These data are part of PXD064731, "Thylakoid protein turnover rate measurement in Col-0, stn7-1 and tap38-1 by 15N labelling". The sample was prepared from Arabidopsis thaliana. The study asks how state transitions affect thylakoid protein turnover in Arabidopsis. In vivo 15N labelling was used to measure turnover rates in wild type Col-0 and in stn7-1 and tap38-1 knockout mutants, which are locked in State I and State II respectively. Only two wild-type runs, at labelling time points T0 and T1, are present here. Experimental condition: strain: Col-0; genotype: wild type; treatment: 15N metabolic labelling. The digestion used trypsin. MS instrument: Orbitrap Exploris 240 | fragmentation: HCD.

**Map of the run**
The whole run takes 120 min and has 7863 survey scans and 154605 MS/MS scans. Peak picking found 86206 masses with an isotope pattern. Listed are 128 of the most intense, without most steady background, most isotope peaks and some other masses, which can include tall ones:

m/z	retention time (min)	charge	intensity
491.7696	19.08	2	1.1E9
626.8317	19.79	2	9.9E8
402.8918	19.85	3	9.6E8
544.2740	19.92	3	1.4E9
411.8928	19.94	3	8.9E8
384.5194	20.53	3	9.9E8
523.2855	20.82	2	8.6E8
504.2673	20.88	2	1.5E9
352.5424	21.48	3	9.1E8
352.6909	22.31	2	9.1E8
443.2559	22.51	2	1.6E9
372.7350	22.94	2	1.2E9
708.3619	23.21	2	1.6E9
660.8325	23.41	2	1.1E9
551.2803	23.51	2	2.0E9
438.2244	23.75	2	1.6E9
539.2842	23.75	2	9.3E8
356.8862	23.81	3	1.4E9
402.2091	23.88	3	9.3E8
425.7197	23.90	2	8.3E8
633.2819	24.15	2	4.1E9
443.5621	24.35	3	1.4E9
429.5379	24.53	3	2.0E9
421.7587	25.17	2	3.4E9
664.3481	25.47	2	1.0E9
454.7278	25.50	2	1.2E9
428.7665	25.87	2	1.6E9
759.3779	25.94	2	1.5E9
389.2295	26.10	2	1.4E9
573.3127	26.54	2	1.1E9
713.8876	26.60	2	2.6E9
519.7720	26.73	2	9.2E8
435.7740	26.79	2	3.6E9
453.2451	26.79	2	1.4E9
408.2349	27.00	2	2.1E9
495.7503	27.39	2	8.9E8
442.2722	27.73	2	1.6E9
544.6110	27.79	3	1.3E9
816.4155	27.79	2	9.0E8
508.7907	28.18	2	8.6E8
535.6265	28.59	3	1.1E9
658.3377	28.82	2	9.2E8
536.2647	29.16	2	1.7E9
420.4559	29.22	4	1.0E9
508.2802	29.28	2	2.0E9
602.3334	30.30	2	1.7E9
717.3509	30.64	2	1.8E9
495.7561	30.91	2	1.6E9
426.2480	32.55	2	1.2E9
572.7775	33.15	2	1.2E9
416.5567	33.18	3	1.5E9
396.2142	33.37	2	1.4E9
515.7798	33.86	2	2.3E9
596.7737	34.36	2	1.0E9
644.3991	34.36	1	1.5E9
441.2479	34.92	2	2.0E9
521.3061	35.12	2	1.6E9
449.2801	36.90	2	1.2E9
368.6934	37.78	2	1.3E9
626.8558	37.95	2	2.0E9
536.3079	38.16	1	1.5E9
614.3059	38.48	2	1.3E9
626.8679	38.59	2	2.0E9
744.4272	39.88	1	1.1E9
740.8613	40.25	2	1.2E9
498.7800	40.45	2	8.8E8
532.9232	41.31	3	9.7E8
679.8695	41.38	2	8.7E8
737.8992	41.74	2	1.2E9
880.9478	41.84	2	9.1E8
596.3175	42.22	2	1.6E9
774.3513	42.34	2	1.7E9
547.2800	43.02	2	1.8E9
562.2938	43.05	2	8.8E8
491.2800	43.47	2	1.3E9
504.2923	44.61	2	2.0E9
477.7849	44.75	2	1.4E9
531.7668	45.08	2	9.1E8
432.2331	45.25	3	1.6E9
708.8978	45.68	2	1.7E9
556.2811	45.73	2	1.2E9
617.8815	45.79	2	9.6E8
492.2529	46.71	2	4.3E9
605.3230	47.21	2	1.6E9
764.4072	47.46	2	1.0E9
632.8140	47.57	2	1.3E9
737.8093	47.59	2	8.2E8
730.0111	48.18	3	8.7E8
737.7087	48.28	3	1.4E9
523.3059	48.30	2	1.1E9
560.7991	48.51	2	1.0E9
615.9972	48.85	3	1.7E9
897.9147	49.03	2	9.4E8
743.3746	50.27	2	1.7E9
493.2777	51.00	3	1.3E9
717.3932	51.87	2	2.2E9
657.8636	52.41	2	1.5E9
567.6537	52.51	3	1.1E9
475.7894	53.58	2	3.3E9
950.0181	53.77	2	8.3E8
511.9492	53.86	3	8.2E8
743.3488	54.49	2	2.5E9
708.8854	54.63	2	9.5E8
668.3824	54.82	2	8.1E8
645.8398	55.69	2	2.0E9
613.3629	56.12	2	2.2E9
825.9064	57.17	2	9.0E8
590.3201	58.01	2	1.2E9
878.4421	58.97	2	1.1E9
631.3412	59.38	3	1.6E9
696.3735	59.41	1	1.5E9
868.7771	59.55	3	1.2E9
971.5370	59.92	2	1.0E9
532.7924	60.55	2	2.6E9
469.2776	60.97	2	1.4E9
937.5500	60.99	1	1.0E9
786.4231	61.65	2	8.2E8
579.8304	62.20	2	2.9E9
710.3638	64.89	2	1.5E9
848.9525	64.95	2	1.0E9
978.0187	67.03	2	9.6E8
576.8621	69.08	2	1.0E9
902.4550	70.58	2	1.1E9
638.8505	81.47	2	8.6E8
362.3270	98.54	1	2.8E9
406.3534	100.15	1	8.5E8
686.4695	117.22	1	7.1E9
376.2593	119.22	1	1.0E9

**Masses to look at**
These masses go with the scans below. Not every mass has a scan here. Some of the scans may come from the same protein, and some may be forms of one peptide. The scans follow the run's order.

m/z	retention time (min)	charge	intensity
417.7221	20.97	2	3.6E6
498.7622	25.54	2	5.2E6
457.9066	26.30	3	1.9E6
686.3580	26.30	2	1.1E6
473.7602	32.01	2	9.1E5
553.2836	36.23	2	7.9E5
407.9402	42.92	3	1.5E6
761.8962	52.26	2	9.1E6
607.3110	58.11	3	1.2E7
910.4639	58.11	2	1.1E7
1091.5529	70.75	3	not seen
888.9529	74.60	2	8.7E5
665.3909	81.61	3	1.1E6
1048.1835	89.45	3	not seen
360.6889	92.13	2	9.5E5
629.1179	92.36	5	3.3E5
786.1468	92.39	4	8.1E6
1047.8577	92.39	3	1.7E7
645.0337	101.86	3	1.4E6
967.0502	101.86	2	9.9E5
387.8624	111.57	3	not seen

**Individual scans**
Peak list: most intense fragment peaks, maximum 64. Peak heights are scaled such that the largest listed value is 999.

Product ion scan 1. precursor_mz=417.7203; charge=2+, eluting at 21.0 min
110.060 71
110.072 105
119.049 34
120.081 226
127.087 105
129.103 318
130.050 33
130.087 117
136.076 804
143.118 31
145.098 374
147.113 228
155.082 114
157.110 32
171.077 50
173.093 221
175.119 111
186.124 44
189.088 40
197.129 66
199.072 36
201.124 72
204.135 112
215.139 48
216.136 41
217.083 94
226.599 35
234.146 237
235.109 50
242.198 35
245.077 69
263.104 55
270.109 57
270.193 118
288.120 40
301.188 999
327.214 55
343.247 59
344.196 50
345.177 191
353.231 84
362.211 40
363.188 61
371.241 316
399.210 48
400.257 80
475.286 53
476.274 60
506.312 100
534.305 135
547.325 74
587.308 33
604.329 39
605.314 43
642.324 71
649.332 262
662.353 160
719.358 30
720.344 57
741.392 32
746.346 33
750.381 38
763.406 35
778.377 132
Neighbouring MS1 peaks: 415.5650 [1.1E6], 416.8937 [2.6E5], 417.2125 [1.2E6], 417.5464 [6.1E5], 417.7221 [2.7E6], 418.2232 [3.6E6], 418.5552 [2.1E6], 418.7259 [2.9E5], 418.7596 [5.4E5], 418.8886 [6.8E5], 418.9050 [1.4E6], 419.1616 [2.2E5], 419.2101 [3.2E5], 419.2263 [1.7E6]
Ranked matches:
1. ATDAITSR, 0.98
Protein: hypothetical protein (AT9943_LOCUS5896, A0A7G2EA08)
Matched peaks: 175.12 y1; 476.27 y4; 547.33 y5; 662.35 y6; 763.41 y7; 173.09 b2; 288.12 b3; 157.11 y1-H2O; 155.08 b2-H2O; 270.11 b3-H2O; 145.10 a2

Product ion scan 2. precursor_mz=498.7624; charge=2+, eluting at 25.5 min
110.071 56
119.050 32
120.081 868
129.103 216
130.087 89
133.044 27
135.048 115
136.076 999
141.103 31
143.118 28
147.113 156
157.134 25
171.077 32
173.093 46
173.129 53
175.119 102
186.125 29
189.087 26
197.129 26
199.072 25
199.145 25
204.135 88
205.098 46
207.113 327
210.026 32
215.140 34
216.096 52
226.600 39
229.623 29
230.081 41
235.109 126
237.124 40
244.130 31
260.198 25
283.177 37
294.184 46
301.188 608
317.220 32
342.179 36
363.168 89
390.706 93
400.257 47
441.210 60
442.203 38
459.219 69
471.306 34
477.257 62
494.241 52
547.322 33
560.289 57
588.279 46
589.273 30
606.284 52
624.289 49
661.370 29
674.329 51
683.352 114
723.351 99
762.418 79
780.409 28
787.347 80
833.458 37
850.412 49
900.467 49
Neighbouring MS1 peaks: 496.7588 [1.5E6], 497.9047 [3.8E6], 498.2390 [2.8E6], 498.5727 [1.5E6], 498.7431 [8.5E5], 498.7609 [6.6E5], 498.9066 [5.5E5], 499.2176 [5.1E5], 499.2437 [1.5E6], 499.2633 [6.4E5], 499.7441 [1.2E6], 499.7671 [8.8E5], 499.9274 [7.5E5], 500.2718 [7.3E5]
Ranked matches:
1. YATNFVPGK, 0.99
Protein: Chlorophyll a-b binding protein 2.4, chloroplastic (LHCB2.4, Q9XF87) (or a close relative)
Matched peaks: 147.11 y1; 204.14 y2; 301.19 y3; 400.26 y4; 547.32 y5; 661.37 y6; 762.42 y7; 833.46 y8; 235.11 b2; 850.41 b8; 129.10 y1-H2O; 130.09 y1-NH3; 186.13 y2-H2O; 283.18 y3-H2O; 207.11 a2; 173.09 internal-AT; 197.13 internal-VP; 216.10 internal-TN; 363.17 internal-TNF; 120.08 imm F; 136.08 imm Y

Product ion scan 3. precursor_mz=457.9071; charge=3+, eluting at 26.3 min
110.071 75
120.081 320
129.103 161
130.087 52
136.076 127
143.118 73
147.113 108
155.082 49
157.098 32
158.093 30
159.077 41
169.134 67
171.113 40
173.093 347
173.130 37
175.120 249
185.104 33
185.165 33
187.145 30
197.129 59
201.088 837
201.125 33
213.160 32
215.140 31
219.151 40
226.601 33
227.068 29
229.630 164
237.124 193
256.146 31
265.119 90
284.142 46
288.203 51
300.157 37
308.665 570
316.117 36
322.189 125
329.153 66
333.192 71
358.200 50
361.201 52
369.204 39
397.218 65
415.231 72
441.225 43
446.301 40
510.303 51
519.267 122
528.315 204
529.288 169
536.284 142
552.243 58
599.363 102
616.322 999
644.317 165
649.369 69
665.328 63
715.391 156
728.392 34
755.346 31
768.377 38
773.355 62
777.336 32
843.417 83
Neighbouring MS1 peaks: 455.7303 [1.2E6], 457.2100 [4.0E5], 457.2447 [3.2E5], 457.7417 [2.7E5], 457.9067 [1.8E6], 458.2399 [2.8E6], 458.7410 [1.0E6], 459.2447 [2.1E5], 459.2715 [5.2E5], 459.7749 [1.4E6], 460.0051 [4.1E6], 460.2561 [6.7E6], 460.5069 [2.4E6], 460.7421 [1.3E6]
Ranked matches:
1. KGGATLAEDAPWR, 0.99
Protein: hypothetical protein (At2g36835, A0A178VTC0)
Matched peaks: 175.12 y1; 361.20 y2; 229.63 y3 2+; 529.29 y4; 644.32 y5; 773.36 y6; 415.23 b5; 528.32 b6; 599.36 b7; 728.39 b8; 843.42 b9; 158.09 y1-NH3; 441.23 y3-NH3; 755.35 y6-H2O; 397.22 b5-H2O; 510.30 b6-H2O; 256.15 b6-NH3 2+; 316.12 internal-AED

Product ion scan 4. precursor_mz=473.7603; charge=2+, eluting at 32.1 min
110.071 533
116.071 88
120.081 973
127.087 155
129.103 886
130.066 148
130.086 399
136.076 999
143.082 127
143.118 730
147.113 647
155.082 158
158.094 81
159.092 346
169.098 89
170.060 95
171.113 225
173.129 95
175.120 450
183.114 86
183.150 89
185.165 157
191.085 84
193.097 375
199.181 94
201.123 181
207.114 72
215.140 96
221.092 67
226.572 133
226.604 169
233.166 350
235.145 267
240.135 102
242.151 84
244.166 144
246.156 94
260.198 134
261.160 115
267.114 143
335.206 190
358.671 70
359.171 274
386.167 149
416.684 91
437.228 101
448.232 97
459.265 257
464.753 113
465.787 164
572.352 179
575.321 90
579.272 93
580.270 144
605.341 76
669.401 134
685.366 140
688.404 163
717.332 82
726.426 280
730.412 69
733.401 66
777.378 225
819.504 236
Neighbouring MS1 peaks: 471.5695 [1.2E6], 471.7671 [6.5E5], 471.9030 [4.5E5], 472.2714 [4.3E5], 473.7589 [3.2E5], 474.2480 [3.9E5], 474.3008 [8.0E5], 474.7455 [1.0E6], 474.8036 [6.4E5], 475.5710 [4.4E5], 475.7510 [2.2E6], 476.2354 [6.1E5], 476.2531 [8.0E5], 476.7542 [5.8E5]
Ranked matches:
1. GYGPLGNLR, 0.99
Protein: Large ribosomal RNA subunit accumulation protein YCED homolog 1, chloroplastic (At3g19810, Q9LT27)
Matched peaks: 175.12 y1; 459.27 y4; 572.35 y5; 669.40 y6; 335.21 y6 2+; 726.43 y7; 221.09 b2; 158.09 y1-NH3; 193.10 a2; 464.75 parent-H2O 2+; 136.08 imm Y

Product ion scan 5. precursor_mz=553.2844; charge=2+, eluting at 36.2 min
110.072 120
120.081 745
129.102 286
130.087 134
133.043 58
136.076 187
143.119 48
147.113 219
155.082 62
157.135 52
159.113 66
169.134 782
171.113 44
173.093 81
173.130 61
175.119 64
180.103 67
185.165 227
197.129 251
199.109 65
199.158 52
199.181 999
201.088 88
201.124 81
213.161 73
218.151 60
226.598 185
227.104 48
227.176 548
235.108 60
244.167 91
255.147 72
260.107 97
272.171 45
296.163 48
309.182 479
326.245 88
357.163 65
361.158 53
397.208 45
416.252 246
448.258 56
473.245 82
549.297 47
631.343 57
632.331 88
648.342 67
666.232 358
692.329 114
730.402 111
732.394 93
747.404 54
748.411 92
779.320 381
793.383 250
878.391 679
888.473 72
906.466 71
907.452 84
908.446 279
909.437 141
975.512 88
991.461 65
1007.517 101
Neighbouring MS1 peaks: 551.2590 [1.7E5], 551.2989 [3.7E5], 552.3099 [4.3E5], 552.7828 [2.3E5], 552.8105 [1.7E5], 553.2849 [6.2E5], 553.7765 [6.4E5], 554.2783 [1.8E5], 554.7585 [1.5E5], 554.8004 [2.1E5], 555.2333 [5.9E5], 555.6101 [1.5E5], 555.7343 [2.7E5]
Ranked matches: unidentified

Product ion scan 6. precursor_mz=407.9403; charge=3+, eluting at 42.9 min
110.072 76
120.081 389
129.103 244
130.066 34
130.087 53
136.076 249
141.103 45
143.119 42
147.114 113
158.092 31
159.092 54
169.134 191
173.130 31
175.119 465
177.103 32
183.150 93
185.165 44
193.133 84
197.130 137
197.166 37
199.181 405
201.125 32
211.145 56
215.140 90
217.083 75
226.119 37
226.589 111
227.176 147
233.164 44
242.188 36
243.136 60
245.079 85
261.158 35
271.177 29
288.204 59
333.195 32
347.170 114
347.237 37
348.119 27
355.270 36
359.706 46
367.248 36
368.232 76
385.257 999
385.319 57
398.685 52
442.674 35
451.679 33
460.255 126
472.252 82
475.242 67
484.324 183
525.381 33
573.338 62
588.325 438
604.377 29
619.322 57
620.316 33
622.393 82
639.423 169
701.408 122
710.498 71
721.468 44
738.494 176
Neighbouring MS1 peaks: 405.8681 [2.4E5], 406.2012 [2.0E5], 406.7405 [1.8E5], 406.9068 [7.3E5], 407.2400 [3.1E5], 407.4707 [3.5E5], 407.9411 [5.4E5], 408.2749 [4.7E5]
Ranked matches:
1. KLLLGNVVPLR, 0.99
Protein: Dynamin-related protein 3A (DRP3A, Q8S944)
Matched peaks: 175.12 y1; 288.20 y2; 385.26 y3; 193.13 y3 2+; 484.32 y4; 242.19 b2; 355.27 b3; 525.38 b5; 639.42 b6; 738.49 b7; 158.09 y1-NH3; 271.18 y2-NH3; 367.25 y3-H2O; 368.23 y3-NH3; 169.13 b3-H2O 2+; 622.39 b6-NH3; 721.47 b7-NH3; 710.50 a7

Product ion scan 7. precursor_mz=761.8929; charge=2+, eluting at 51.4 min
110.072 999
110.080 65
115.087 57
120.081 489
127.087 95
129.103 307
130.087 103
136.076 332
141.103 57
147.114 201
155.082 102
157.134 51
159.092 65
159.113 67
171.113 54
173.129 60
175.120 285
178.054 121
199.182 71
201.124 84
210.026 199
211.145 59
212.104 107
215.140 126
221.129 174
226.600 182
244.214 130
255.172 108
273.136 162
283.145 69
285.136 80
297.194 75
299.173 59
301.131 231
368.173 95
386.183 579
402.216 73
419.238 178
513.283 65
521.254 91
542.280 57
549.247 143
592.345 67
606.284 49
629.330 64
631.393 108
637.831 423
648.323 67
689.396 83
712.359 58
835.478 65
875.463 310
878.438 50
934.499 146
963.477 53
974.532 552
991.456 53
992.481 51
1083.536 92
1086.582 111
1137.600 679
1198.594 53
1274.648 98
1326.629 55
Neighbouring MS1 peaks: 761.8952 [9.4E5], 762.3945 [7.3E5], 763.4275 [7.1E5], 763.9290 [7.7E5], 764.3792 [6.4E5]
Ranked matches:
1. TFHYVDEVLPFR, 0.99
Protein: Protein PAM71, chloroplastic (PAM71, Q94AX5)
Matched peaks: 175.12 y1; 419.24 y3; 631.39 y5; 875.46 y7; 974.53 y8; 1137.60 y9; 1274.65 y10; 637.83 y10 2+; 386.18 b3; 549.25 b4; 648.32 b5; 991.46 b8; 402.22 y3-NH3; 368.17 b3-H2O; 221.13 a2; 521.25 a4; 211.15 internal-LP; 273.14 internal-HY-CO; 285.14 internal-FH; 301.13 internal-HY; 110.07 imm H; 120.08 imm F; 136.08 imm Y

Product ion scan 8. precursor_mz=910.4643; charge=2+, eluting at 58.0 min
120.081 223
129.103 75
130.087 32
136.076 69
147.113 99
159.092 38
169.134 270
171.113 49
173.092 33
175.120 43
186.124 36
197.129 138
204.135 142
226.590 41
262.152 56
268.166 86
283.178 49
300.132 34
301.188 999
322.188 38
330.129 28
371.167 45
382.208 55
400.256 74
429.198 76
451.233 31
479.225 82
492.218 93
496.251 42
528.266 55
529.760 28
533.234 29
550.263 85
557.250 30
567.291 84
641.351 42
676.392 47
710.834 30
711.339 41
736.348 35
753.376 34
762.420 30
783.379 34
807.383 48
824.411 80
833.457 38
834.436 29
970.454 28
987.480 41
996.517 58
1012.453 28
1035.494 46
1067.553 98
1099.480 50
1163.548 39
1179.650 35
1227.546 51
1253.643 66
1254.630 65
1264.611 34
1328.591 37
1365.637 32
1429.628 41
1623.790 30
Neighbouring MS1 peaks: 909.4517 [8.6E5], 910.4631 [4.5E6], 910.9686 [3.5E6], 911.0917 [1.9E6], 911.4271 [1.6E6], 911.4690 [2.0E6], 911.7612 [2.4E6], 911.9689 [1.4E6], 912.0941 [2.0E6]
Relative to scan 2, the neutral mass is about 823.40 Da heavier. Shared peaks include that scan's y1, y2, y3, y4, y7 and y8.
Ranked matches:
1. PVANNAWAYATNFVPGK, 0.99
Protein: Chlorophyll a-b binding protein 2.4, chloroplastic (LHCB2.4, Q9XF87)
Matched peaks: 147.11 y1; 204.14 y2; 301.19 y3; 400.26 y4; 762.42 y7; 833.46 y8; 996.52 y9; 1067.55 y10; 1253.64 y11; 1623.79 y15; 197.13 b2; 268.17 b3; 382.21 b4; 496.25 b5; 567.29 b6; 753.38 b7; 824.41 b8; 987.48 b9; 129.10 y1-H2O; 130.09 y1-NH3; 186.12 y2-H2O; 283.18 y3-H2O; 711.34 y13-NH3 2+; 479.23 b5-NH3; 550.26 b6-NH3; 736.35 b7-NH3; 807.38 b8-NH3; 970.45 b9-NH3; 169.13 a2; 171.11 internal-VA; 173.09 internal-AT; 300.13 internal-ANN; 371.17 internal-ANNA; 120.08 imm F; 136.08 imm Y; 159.09 imm W

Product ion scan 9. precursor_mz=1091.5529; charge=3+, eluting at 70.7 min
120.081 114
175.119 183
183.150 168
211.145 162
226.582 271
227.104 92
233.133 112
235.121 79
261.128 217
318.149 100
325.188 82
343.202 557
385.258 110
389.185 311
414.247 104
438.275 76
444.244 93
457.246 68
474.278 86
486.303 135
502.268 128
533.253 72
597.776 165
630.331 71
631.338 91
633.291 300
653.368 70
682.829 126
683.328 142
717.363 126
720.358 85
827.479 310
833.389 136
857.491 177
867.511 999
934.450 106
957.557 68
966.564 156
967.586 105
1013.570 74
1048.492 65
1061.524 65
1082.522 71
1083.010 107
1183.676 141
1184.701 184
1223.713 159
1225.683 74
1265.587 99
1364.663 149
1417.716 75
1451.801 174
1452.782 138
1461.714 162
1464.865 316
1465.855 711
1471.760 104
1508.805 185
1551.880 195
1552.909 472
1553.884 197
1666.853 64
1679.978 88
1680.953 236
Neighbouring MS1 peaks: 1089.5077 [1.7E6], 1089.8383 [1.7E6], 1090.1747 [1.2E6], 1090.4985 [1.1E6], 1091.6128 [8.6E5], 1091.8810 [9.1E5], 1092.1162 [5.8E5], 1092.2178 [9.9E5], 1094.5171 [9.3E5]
Ranked matches:
1. HPNPVGGGFAMEAVLESAGPEC(cam)VVPGQVTPLR, 0.90
Protein: hypothetical protein (At2g36835, A0A178VTC0)
Matched peaks: 175.12 y1; 385.26 y3; 486.30 y4; 867.51 y8; 966.56 y9; 1225.68 y11; 1451.80 y13; 1508.81 y14; 1666.85 y16; 235.12 b2; 934.45 b10; 533.25 b11 2+; 597.78 b12 2+; 1265.59 b13; 633.29 b13 2+; 1364.66 b14; 682.83 b14 2+; 1048.49 b11-NH3; 120.08 imm F; 683.33 b14 2+ isotope
Probably mixed in: M(ox)LGALQSPAINLVTTLQAPAR, 2+, precursor 1091.11. Ions: 261.13 b2; 318.15 b3; 389.19 b4; 414.25 y4; 630.33 b6; 717.36 b7; 857.49 y8; 1464.87 y14

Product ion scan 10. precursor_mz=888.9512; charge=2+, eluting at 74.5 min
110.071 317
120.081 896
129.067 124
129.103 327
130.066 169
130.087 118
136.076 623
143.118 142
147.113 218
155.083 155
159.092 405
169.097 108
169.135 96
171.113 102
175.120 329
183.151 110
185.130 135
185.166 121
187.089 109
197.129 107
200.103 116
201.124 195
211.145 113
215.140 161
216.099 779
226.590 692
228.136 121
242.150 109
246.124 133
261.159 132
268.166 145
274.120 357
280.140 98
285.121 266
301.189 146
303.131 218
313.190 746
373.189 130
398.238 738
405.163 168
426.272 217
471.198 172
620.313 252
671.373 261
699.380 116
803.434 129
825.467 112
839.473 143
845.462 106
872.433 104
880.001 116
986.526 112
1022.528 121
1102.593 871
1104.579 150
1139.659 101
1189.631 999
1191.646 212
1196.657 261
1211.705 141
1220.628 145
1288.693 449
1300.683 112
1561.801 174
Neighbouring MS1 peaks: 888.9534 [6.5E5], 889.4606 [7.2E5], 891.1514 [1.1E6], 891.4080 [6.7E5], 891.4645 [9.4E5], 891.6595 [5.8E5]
Ranked matches:
1. SQSWVSPDWLTTLTR, 0.90
Protein: Carotene epsilon-monooxygenase, chloroplastic (CYP97C1, Q6TBX7)
Matched peaks: 175.12 y1; 1102.59 y9; 1189.63 y10; 1288.69 y11; 1561.80 y13; 216.10 b2; 303.13 b3; 285.12 b3-H2O; 471.20 b4-H2O; 373.19 internal-SWV; 159.09 imm W

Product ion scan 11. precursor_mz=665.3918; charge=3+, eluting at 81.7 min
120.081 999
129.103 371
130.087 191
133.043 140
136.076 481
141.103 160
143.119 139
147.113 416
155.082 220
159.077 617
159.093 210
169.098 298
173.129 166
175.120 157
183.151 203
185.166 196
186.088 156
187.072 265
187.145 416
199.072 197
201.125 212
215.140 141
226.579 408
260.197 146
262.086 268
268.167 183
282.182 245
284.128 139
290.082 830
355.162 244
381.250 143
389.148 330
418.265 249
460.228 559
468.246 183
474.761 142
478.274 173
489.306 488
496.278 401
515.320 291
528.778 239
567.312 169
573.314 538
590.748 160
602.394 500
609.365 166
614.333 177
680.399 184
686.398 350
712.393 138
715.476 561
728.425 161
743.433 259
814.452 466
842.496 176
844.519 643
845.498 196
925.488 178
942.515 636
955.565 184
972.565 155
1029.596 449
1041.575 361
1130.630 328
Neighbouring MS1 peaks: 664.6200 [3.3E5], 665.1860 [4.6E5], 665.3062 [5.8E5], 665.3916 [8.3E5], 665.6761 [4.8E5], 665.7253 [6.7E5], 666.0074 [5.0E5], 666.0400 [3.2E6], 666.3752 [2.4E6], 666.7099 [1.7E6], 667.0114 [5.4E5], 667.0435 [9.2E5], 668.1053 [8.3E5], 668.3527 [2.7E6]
Ranked matches:
1. ISSPNVLNITLVDLPGITK, 0.90
Protein: Dynamin-related protein 3A (DRP3A, Q8S944)
Matched peaks: 147.11 y1; 418.27 y4; 515.32 y5; 743.43 y7; 842.50 y8; 955.57 y9; 201.13 b2; 129.10 y1-H2O; 130.09 y1-NH3; 845.50 y16-NH3 2+; 173.13 a2

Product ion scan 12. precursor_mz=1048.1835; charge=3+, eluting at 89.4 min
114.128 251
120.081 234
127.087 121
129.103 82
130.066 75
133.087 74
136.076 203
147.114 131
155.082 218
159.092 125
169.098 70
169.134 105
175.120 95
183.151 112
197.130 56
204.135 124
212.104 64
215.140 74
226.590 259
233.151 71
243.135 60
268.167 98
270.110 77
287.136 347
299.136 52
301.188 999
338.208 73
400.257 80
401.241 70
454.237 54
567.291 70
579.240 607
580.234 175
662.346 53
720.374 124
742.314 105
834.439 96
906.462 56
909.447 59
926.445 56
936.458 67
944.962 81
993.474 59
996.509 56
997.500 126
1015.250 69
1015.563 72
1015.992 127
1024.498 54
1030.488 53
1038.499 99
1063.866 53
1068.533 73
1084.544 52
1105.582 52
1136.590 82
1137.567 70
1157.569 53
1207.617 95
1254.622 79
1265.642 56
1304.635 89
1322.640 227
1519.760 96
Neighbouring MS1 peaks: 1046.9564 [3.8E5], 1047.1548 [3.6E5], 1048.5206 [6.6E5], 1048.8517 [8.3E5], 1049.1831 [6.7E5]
Against scan 8, this peptide measures about 1322.61 Da heavier. Shared peaks include that scan's y1, y2, y3 and y4.
Ranked matches:
1. GPIENLFDHIADPVANNAWAYATN(deam)FVPGK, 0.95
Protein: Chlorophyll a-b binding protein 2.4, chloroplastic (LHCB2.4, Q9XF87)
Matched peaks: 147.11 y1; 204.14 y2; 301.19 y3; 400.26 y4; 662.35 y6; 834.44 y8; 997.50 y9; 1068.53 y10; 1254.62 y11; 155.08 b2; 268.17 b3; 1136.59 b10; 1207.62 b11; 1322.64 b12; 909.45 b17 2+; 944.96 b18 2+; 129.10 y1-H2O; 1304.64 b12-H2O; 936.46 b18-NH3 2+; 127.09 a2; 169.13 internal-PV-CO; 197.13 internal-PV; 215.14 internal-IE-CO; 243.14 internal-IE; 567.29 internal-PVANNA; 120.08 imm F; 136.08 imm Y; 159.09 imm W

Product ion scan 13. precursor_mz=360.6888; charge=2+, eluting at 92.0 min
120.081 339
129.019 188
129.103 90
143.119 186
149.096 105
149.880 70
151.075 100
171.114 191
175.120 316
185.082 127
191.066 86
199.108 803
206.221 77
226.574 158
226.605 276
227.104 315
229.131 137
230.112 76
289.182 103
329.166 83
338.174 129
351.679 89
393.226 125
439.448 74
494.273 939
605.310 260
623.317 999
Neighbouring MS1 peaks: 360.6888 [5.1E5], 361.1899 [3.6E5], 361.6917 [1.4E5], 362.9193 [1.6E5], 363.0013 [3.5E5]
Ranked matches: unknown

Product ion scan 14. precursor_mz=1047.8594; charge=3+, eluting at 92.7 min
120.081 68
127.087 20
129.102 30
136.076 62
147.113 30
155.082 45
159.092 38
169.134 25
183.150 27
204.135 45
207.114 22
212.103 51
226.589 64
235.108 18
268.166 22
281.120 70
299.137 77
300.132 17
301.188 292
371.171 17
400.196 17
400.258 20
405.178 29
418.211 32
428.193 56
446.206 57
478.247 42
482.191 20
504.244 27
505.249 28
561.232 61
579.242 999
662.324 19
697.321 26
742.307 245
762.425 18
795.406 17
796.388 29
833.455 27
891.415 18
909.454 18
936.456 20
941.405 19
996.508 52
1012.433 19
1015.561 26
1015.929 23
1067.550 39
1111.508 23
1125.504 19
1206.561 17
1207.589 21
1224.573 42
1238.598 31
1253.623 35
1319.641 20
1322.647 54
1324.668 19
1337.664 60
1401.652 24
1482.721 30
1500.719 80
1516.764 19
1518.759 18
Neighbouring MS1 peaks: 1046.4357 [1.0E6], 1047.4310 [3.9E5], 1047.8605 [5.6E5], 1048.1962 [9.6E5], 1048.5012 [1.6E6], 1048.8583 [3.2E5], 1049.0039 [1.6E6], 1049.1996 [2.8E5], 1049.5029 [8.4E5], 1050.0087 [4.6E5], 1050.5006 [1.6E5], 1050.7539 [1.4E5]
Compared with scan 12, this peptide measures about 0.97 Da lighter. Recurring here: scan 12's b2, b3, b12, b17 2+, y1, y2, y3 and y4. Moved by the same mass: scan 12's y8 to 833.46, y9 to 996.51, y10 to 1067.55, y11 to 1253.62.
Ranked matches:
1. GPIENLFDHIADPVANNAWAYATNFVPGK, 0.99
Protein: Chlorophyll a-b binding protein 2.4, chloroplastic (LHCB2.4, Q9XF87)
Matched peaks: 147.11 y1; 204.14 y2; 301.19 y3; 400.26 y4; 762.43 y7; 833.46 y8; 996.51 y9; 1067.55 y10; 1253.62 y11; 1324.67 y12; 155.08 b2; 268.17 b3; 1322.65 b12; 1518.76 b14; 795.41 b15 2+; 909.45 b17 2+; 129.10 y1-H2O; 936.46 b18-NH3 2+; 127.09 a2; 300.13 internal-ANN; 371.17 internal-ANNA; 504.24 internal-ENLF; 120.08 imm F; 136.08 imm Y; 159.09 imm W

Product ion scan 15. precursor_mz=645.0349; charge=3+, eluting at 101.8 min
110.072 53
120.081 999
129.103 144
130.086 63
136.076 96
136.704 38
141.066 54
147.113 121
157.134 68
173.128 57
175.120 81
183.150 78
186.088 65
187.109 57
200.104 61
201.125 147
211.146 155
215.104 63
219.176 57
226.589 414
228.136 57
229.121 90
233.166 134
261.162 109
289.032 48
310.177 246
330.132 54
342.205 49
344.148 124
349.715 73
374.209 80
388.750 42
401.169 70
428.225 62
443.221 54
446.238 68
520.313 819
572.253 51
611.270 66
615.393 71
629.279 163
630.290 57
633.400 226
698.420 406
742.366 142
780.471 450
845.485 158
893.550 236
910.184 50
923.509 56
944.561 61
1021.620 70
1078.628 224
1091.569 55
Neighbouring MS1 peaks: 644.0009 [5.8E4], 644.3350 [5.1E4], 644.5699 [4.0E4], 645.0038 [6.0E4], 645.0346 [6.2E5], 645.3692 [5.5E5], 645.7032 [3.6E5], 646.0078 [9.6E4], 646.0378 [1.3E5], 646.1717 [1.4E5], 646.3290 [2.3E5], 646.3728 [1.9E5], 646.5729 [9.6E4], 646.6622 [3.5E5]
Ranked matches:
1. LDDVADLLGGALFLPLYK, 0.99
Protein: Carotene epsilon-monooxygenase, chloroplastic (CYP97C1, Q6TBX7)
Matched peaks: 147.11 y1; 310.18 y2; 520.31 y4; 633.40 y5; 780.47 y6; 893.55 y7; 1021.62 y9; 1078.63 y10; 229.12 b2; 344.15 b3; 443.22 b4; 629.28 b6; 742.37 b7; 129.10 y1-H2O; 130.09 y1-NH3; 611.27 b6-H2O; 201.13 a2; 183.15 internal-LP-CO; 186.09 internal-GGA; 187.11 internal-DV-CO; 211.15 internal-LP; 215.10 internal-DV; 228.14 internal-LGG; 233.17 internal-LF-CO; 261.16 internal-LF; 330.13 internal-DDV; 342.21 internal-DLL; 374.21 internal-PLY; 401.17 internal-DDVA; 120.08 imm F; 136.08 imm Y

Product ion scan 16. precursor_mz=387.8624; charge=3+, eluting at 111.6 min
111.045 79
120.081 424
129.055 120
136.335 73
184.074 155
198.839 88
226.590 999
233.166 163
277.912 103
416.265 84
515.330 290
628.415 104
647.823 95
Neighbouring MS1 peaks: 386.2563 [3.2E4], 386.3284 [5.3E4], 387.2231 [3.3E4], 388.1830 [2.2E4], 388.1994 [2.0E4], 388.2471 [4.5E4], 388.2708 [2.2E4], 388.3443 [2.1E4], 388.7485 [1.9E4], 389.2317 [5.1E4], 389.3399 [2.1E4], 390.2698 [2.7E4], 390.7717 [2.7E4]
Ranked matches:
1. C(cam)QEDILLNR at M+1, 0.65
2. other, 0.35
Protein: Dynamin-related protein 3A (DRP3A, Q8S944), if the peptide is right
Matched peaks: 515.33 y4; 628.42 y5

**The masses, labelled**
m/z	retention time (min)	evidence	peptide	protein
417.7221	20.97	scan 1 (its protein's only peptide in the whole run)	ATDAITSR	hypothetical protein (A0A7G2EA08) (rests on one peptide)
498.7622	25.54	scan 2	YATNFVPGK	LHCB2.4 (or a close relative)
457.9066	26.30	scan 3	KGGATLAEDAPWR	hypothetical protein (A0A178VTC0)
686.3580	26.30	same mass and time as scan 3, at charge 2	KGGATLAEDAPWR	hypothetical protein (A0A178VTC0)
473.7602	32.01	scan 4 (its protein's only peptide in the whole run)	GYGPLGNLR	At3g19810 (rests on one peptide)
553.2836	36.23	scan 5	not assigned	-
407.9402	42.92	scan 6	KLLLGNVVPLR	DRP3A
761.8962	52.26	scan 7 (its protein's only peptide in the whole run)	TFHYVDEVLPFR	PAM71 (rests on one peptide)
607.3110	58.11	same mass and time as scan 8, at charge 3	PVANNAWAYATNFVPGK	LHCB2.4
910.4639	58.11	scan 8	PVANNAWAYATNFVPGK	LHCB2.4
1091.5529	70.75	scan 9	HPNPVGGGFAMEAVLESAGPEC(cam)VVPGQVTPLR	hypothetical protein (A0A178VTC0)
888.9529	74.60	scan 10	SQSWVSPDWLTTLTR	CYP97C1
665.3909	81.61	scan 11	ISSPNVLNITLVDLPGITK	DRP3A
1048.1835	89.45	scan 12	GPIENLFDHIADPVANNAWAYATN(deam)FVPGK	LHCB2.4
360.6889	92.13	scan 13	not assigned	-
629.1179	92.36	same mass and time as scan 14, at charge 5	GPIENLFDHIADPVANNAWAYATNFVPGK	LHCB2.4
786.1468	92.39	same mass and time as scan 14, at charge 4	GPIENLFDHIADPVANNAWAYATNFVPGK	LHCB2.4
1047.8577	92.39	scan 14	GPIENLFDHIADPVANNAWAYATNFVPGK	LHCB2.4
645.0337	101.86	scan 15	LDDVADLLGGALFLPLYK	CYP97C1
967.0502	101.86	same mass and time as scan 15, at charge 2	LDDVADLLGGALFLPLYK	CYP97C1
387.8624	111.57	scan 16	C(cam)QEDILLNR at M+1 (uncertain)	DRP3A, if the peptide is right

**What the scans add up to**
- Scans 2, 8, 12 and 14: 3 peptides of Chlorophyll a-b binding protein 2.4, chloroplastic (LHCB2.4, Q9XF87). These scans cover residues 238-266 of its 266 residues. 1 of the peptides could also come from a close relative.
- Scans 3 and 9: 2 peptides of hypothetical protein (At2g36835, A0A178VTC0). These scans cover residues 4-16 and 49-80 of its 124 residues.
- Scans 6 and 11: 2 peptides of Dynamin-related protein 3A (DRP3A, Q8S944). These scans cover residues 160-178 and 254-264 of its 808 residues. Scan 16 may belong here too.
- Scans 10 and 15: 2 peptides of Carotene epsilon-monooxygenase, chloroplastic (CYP97C1, Q6TBX7). These scans cover residues 53-67 and 86-103 of its 539 residues.